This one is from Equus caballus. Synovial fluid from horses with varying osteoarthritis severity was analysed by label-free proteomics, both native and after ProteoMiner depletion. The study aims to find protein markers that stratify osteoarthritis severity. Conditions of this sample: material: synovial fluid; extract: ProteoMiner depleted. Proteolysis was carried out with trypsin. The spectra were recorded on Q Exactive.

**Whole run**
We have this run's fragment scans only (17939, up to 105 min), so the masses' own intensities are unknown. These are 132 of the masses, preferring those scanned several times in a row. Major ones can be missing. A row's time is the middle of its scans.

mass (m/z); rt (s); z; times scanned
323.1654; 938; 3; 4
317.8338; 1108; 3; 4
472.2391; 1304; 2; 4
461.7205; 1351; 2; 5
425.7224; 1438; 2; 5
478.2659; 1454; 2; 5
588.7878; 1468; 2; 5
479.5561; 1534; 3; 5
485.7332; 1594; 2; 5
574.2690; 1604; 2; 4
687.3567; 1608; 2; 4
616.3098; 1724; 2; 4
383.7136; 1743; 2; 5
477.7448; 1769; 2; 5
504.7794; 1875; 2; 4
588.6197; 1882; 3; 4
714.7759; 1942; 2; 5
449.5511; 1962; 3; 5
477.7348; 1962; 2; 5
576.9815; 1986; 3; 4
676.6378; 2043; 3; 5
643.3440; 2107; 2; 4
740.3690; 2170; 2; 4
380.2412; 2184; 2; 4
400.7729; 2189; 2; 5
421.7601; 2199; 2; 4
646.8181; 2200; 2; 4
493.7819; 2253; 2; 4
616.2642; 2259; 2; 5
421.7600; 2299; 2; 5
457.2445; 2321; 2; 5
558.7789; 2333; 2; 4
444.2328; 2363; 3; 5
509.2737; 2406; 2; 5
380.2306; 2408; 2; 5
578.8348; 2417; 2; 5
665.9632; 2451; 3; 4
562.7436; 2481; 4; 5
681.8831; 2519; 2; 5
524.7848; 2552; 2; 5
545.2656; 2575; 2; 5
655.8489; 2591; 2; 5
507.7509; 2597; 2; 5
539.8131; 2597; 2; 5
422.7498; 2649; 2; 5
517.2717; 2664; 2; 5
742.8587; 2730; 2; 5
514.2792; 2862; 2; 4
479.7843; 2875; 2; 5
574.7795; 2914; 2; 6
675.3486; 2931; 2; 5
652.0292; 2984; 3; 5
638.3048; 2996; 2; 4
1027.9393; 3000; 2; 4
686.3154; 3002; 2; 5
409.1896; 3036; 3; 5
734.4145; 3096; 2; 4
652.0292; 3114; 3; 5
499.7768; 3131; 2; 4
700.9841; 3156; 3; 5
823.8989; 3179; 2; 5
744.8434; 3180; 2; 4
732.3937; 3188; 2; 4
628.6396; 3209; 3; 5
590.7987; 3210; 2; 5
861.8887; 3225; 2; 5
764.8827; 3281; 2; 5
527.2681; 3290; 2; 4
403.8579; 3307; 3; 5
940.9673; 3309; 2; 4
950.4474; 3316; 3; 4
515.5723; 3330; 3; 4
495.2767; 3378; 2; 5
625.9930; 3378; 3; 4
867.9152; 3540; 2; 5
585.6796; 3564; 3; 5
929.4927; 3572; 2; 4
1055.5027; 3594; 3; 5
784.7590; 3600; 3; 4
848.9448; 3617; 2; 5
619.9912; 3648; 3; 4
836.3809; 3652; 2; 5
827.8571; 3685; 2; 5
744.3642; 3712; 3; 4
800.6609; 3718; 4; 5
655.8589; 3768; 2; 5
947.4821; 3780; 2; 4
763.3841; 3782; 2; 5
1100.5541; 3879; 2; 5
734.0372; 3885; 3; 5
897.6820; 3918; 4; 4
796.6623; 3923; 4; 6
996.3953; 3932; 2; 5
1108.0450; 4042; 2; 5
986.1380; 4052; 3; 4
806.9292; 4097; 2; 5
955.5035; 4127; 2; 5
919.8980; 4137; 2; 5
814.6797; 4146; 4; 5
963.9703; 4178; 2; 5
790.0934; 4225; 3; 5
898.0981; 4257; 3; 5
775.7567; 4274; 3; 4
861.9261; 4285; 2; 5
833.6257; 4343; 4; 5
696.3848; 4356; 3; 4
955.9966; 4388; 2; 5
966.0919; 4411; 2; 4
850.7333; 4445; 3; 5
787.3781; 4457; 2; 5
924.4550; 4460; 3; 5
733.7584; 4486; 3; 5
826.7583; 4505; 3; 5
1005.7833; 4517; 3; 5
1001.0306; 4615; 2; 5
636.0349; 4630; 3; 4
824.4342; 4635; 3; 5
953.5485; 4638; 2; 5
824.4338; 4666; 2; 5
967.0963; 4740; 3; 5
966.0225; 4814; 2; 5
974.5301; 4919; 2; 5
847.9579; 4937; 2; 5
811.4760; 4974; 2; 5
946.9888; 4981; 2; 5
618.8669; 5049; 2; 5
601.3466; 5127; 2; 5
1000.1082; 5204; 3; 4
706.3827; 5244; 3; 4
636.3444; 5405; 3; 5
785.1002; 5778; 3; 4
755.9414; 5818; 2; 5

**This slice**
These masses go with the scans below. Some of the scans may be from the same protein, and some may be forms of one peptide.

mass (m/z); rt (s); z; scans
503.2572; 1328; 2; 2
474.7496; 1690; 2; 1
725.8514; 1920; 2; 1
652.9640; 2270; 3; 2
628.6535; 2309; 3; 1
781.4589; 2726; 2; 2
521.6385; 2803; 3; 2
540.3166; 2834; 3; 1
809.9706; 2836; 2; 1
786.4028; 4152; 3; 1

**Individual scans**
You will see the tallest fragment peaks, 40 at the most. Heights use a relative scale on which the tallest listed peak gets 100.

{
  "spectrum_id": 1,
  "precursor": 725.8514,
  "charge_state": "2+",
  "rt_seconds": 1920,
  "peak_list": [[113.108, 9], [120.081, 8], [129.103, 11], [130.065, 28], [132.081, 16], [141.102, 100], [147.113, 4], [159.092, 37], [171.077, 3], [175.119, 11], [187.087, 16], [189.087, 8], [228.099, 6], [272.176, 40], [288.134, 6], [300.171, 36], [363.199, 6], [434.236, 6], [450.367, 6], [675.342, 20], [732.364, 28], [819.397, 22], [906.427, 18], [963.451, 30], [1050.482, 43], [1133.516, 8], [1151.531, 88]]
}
Ions assigned: 175.119 -> y1, 363.199 -> y3, 434.236 -> y4, 675.342 -> y7, 732.364 -> y8, 819.397 -> y9, 906.427 -> y10, 963.451 -> y11, 1050.482 -> y12, 1151.531 -> y13, 300.171 -> b2, 1133.516 -> y13-H2O, 272.176 -> a2, 171.077 -> int TS-H2O, 189.087 -> int TS, 288.134 -> int WT, 159.092 -> immonium W
Proposed sequence: IWTSGSSGPGSASTR, probability 99%
Source protein: Fibrinogen alpha chain (FGA, A0A3Q2HTG2)

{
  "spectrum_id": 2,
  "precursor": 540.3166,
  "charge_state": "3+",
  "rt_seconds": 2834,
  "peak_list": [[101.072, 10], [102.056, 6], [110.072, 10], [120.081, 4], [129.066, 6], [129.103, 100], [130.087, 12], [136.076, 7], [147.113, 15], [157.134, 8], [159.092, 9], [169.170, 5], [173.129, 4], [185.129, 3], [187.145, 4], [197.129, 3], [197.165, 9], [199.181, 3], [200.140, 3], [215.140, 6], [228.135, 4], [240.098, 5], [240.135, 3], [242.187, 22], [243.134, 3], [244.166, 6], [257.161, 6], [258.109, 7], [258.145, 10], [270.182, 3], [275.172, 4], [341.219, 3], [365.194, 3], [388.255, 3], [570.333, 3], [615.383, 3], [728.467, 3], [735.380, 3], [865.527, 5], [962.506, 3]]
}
Ions assigned: 147.113 -> y1, 275.172 -> y2, 388.255 -> y3, 615.383 -> y5, 728.467 -> y6, 865.527 -> y7, 270.182 -> b2, 130.087 -> y1-NH3, 257.161 -> y2-H2O, 258.145 -> y2-NH3, 129.103 -> a1, 242.187 -> a2, 200.140 -> int QV-CO, 215.140 -> int IE-CO, 228.135 -> int QV, 240.098 -> int EQ-H2O, 243.134 -> int IE, 258.109 -> int EQ, 341.219 -> int INL, 365.194 -> int VQH, 101.072 -> immonium Q, 102.056 -> immonium E, 110.072 -> immonium H
Proposed sequence: (cam)-VIEQVQHINLLQK, probability 75%
Source protein: Fibrinogen alpha chain (FGA, A0A3Q2HTG2), if the peptide is right

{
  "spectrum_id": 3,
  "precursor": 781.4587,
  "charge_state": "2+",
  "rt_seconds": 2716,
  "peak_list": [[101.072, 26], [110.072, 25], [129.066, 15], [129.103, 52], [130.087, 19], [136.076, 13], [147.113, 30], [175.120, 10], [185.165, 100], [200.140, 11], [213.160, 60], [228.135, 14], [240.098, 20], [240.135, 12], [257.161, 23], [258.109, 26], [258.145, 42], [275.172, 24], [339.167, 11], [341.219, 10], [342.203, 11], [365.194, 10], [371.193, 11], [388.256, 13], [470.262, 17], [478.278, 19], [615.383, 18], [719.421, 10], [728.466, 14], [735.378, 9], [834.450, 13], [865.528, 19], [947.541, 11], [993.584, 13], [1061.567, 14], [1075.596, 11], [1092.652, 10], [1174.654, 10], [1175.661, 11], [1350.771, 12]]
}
Ions assigned: 147.113 -> y1, 275.172 -> y2, 388.256 -> y3, 615.383 -> y5, 728.466 -> y6, 865.528 -> y7, 993.584 -> y8, 1092.652 -> y9, 213.160 -> b2, 342.203 -> b3, 470.262 -> b4, 834.450 -> b7, 947.541 -> b8, 1061.567 -> b9, 1174.654 -> b10, 129.103 -> y1-H2O, 130.087 -> y1-NH3, 257.161 -> y2-H2O, 258.145 -> y2-NH3, 185.165 -> a2, 200.140 -> int QV-CO, 228.135 -> int QV, 240.098 -> int EQ-H2O, 258.109 -> int EQ, 341.219 -> int INL, 365.194 -> int VQH, 371.193 -> int IEQ, 478.278 -> int VQHI, 101.072 -> immonium Q, 110.072 -> immonium H, 1175.661 -> b10 isotope
Proposed sequence: VIEQVQHINLLQK, probability 99%
Source protein: Fibrinogen alpha chain (FGA, A0A3Q2HTG2)

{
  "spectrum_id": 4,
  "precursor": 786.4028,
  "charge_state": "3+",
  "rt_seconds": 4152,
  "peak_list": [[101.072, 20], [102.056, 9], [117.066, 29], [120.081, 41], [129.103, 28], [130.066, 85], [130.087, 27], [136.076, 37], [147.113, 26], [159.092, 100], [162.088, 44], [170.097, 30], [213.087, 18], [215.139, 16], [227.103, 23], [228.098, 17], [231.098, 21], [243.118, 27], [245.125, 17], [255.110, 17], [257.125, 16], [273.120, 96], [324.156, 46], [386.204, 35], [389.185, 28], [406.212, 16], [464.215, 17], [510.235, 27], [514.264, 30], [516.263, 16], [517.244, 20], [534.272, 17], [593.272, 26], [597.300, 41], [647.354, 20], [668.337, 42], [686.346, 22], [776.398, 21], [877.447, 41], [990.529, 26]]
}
Ions assigned: 147.113 -> y1, 406.212 -> y3, 534.272 -> y4, 647.354 -> y5, 776.398 -> y6, 877.447 -> y7, 990.529 -> y8, 273.120 -> b2, 386.204 -> b3, 514.264 -> b4, 686.346 -> b6, 129.103 -> y1-H2O, 130.087 -> y1-NH3, 389.185 -> y3-NH3, 516.263 -> y4-H2O, 517.244 -> y4-NH3, 255.110 -> b2-H2O, 597.300 -> b5-H2O, 668.337 -> b6-H2O, 117.066 -> a1, 245.125 -> a2, 213.087 -> int TE-H2O, 215.139 -> int LT, 227.103 -> int PE, 231.098 -> int TE, 257.125 -> int QQ, 324.156 -> int PPE, 510.235 -> int PPEW, 101.072 -> immonium Q, 102.056 -> immonium E, 159.092 -> immonium W
Proposed sequence: (cam)-SQLQTAPPEWTALTEIQQMK, probability 75%
Source protein: Fibrinogen alpha chain (FGA, A0A3Q2HTG2), if the peptide is right

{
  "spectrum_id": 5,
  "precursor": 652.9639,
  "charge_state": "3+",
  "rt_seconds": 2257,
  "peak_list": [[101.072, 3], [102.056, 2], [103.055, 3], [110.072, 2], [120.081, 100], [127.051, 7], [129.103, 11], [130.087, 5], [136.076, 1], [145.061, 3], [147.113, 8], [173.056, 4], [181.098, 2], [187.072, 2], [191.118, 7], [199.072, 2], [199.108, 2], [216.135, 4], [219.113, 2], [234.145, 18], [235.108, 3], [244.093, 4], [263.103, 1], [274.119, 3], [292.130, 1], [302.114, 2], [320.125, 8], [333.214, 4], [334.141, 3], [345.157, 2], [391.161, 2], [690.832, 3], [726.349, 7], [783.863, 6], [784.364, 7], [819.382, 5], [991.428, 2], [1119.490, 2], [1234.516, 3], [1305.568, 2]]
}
Ions assigned: 147.113 -> y1, 234.145 -> y2, 333.214 -> y3, 690.832 -> y12++, 726.349 -> y13++, 783.863 -> y14++, 819.382 -> y15++, 173.056 -> b2, 320.125 -> b3, 391.161 -> b4, 1234.516 -> b12, 129.103 -> y1-H2O, 130.087 -> y1-NH3, 216.135 -> y2-H2O, 302.114 -> b3-H2O, 145.061 -> a2, 292.130 -> a3, 187.072 -> int AD, 191.118 -> int FA-CO, 219.113 -> int FA, 235.108 -> int DF-CO, 244.093 -> int N(deam)Q, 263.103 -> int DF, 334.141 -> int DFA, 101.072 -> immonium Q, 120.081 -> immonium F, 784.364 -> y14++ isotope
Proposed sequence: GDFADAGNRDNTFN(deam)QVSK, probability 40%; GDFADAGNRDNTFNQ(deam)VSK, probability 35%; GDFADAGN(deam)RDNTFNQVSK, probability 10%; GDFADAGNRDN(deam)TFNQVSK, probability 10%
Source protein: Fibrinogen alpha chain (FGA, A0A3Q2HTG2)

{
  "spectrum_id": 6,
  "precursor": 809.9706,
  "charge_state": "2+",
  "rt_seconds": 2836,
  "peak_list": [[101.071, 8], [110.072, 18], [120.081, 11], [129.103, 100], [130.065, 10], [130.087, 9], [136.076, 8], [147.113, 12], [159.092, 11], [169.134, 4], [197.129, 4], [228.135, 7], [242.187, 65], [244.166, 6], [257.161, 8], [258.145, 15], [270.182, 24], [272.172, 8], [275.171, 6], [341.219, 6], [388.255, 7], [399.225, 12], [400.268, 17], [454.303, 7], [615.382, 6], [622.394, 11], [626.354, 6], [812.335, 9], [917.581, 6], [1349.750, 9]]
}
Relative to scan 3, the neutral mass is about 57.02 Da heavier. The peaks in common include scan 3's y1, y2, y3 and y5. Shifted by that mass: that scan's b2 to 270.182, b3 to 399.225.
Ions assigned: 147.113 -> y1, 275.171 -> y2, 388.255 -> y3, 615.382 -> y5, 1349.750 -> y11, 270.182 -> b2, 399.225 -> b3, 626.354 -> b5, 130.087 -> y1-NH3, 257.161 -> y2-H2O, 258.145 -> y2-NH3, 129.103 -> a1, 242.187 -> a2, 228.135 -> int QV, 341.219 -> int INL, 454.303 -> int INLL, 101.071 -> immonium Q, 110.072 -> immonium H
Proposed sequence: (cam)-VIEQVQHINLLQK, probability 70%
Source protein: Fibrinogen alpha chain (FGA, A0A3Q2HTG2), if the peptide is right

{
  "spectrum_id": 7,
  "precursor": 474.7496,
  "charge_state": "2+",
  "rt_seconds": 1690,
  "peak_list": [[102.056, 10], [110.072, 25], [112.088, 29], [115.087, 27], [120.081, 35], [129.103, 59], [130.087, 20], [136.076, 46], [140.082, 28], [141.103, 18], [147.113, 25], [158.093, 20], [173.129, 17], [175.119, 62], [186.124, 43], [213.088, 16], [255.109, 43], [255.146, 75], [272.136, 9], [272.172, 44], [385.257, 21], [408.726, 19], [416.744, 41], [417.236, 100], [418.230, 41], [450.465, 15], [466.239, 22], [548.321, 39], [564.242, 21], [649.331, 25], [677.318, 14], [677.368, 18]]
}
Ions assigned: 175.119 -> y1, 272.172 -> y2, 385.257 -> y3, 548.321 -> y4, 677.368 -> y5, 417.236 -> y6++, 272.136 -> b2, 564.242 -> b4, 158.093 -> y1-NH3, 255.146 -> y2-NH3, 408.726 -> y6-NH3++, 255.109 -> b2-NH3, 466.239 -> precursor-NH3++, 112.088 -> immonium R-NH3, 136.076 -> immonium Y
Proposed sequence: DRQ(deam)YLPR, probability 99%
Source protein: Fibrinogen alpha chain (FGA, A0A3Q2HTG2)

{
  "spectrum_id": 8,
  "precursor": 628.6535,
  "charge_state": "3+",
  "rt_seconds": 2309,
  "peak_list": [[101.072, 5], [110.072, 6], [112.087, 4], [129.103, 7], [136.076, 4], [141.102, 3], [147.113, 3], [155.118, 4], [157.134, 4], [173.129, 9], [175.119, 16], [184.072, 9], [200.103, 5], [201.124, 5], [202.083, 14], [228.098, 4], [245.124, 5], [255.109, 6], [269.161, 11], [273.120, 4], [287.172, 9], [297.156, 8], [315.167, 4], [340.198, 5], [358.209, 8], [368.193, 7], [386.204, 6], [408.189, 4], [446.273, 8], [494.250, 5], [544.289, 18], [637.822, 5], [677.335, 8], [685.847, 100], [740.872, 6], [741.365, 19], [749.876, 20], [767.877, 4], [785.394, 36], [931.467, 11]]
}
Ions assigned: 175.119 -> y1, 446.273 -> y4, 931.467 -> y8, 544.289 -> y9++, 685.847 -> y12++, 749.876 -> y13++, 785.394 -> y14++, 202.083 -> b3, 315.167 -> b4, 386.204 -> b5, 245.124 -> y2-NH3, 358.209 -> y3-NH3, 677.335 -> y12-NH3++, 740.872 -> y13-H2O++, 741.365 -> y13-NH3++, 184.072 -> b3-H2O, 297.156 -> b4-H2O, 368.193 -> b5-H2O, 287.172 -> a4, 173.129 -> int SL-CO, 200.103 -> int AQ, 201.124 -> int SL, 101.072 -> immonium Q, 112.087 -> immonium R-NH3
Proposed sequence: GGSLAQPADRPQMEALSR, probability 90%
Source protein: C-type lectin domain family 11 member A (CLEC11A, A0A9L0TE40)

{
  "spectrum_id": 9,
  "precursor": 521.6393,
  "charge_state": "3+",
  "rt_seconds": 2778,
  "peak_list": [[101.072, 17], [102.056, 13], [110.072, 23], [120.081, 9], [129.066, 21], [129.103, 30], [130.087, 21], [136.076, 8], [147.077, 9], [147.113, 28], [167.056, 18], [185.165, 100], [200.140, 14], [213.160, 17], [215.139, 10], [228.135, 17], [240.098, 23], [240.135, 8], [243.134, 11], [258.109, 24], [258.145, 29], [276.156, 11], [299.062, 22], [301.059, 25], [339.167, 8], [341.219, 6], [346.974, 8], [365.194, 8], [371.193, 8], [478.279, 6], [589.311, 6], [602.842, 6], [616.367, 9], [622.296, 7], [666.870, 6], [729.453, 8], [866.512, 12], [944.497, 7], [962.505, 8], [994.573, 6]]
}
Relative to scan 3, the neutral mass is about 0.99 Da heavier. Shared peaks include that scan's b2 and y1. Shifted by that mass: that scan's y5 to 616.367, y6 to 729.453, y7 to 866.512, y8 to 994.573.
Ions assigned: 147.113 -> y1, 276.156 -> y2, 616.367 -> y5, 729.453 -> y6, 866.512 -> y7, 994.573 -> y8, 213.160 -> b2, 129.103 -> y1-H2O, 130.087 -> y1-NH3, 258.145 -> y2-H2O, 602.842 -> y10-NH3++, 666.870 -> y11-H2O++, 185.165 -> a2, 341.219 -> int INL, 365.194 -> int VQH, 371.193 -> int IEQ, 478.279 -> int VQHI, 101.072 -> immonium Q, 102.056 -> immonium E, 110.072 -> immonium H
Proposed sequence: VIEQVQHINLLQ(deam)K, probability 90%; VIEQVQHIN(deam)LLQK, probability 5%
Source protein: Fibrinogen alpha chain (FGA, A0A3Q2HTG2)

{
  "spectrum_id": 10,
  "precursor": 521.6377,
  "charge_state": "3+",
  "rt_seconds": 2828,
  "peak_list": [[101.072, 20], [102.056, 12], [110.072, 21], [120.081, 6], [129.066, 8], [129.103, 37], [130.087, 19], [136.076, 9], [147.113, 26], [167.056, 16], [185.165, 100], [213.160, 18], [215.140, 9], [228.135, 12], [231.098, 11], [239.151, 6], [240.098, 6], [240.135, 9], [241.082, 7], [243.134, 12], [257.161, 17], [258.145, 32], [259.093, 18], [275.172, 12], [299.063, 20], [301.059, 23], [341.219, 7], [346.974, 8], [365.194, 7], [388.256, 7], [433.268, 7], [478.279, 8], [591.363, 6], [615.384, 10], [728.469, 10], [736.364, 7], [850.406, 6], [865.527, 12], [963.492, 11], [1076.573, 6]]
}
Against scan 3, the neutral mass is about 0.99 Da heavier. The peaks in common include scan 3's b2, y1, y2, y3, y5, y6 and y7.
Ions assigned: 147.113 -> y1, 275.172 -> y2, 388.256 -> y3, 615.384 -> y5, 728.469 -> y6, 865.527 -> y7, 433.268 -> y7++, 213.160 -> b2, 129.103 -> y1-H2O, 130.087 -> y1-NH3, 257.161 -> y2-H2O, 258.145 -> y2-NH3, 185.165 -> a2, 215.140 -> int IE-CO, 228.135 -> int VQ, 231.098 -> int EQ(deam)-CO, 241.082 -> int EQ(deam)-H2O, 243.134 -> int IE, 259.093 -> int EQ(deam), 341.219 -> int INL, 365.194 -> int VQH, 478.279 -> int VQHI, 101.072 -> immonium Q, 102.056 -> immonium E, 110.072 -> immonium H
Proposed sequence: VIEQ(deam)VQHINLLQK, probability 55%; VIEQVQ(deam)HINLLQK, probability 40%
Source protein: Fibrinogen alpha chain (FGA, A0A3Q2HTG2)

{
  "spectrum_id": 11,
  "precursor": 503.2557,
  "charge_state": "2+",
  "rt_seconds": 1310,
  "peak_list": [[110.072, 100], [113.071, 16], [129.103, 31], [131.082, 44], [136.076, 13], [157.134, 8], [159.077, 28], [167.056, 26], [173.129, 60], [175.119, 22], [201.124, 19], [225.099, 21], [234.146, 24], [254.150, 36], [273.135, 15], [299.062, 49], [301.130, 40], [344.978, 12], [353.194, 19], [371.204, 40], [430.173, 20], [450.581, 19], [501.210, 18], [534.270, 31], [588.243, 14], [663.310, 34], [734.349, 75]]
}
Ions assigned: 175.119 -> y1, 534.270 -> y4, 663.310 -> y5, 734.349 -> b6
Proposed sequence: KVDEDFPR, probability 95%
Source protein: Zinc finger CCHC domain-containing protein 7 (ZCCHC7, F7BVX6)

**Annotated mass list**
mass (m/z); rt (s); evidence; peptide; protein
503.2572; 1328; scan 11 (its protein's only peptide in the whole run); KVDEDFPR; ZCCHC7 (rests on one peptide)
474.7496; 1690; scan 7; DRQ(deam)YLPR; FGA
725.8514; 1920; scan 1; IWTSGSSGPGSASTR; FGA
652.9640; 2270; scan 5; GDFADAGNRDNTFN(deam)QVSK (site uncertain); FGA
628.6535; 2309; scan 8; GGSLAQPADRPQMEALSR; CLEC11A
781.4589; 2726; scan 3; VIEQVQHINLLQK; FGA
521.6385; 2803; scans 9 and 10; VIEQVQHINLLQ(deam)K (site uncertain); FGA
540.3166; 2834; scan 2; (cam)-VIEQVQHINLLQK (uncertain); FGA, if the peptide is right
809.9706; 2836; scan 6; (cam)-VIEQVQHINLLQK (uncertain); FGA, if the peptide is right
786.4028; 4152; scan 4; (cam)-SQLQTAPPEWTALTEIQQMK (uncertain); FGA, if the peptide is right

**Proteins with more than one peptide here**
- Scans 1, 3, 5, 7, 9 and 10: 4 peptides of Fibrinogen alpha chain (FGA, A0A3Q2HTG2). These scans cover residues 112-129, 142-154, 214-220 and 397-411 of its 733 residues. Scans 2, 4 and 6 may belong here too.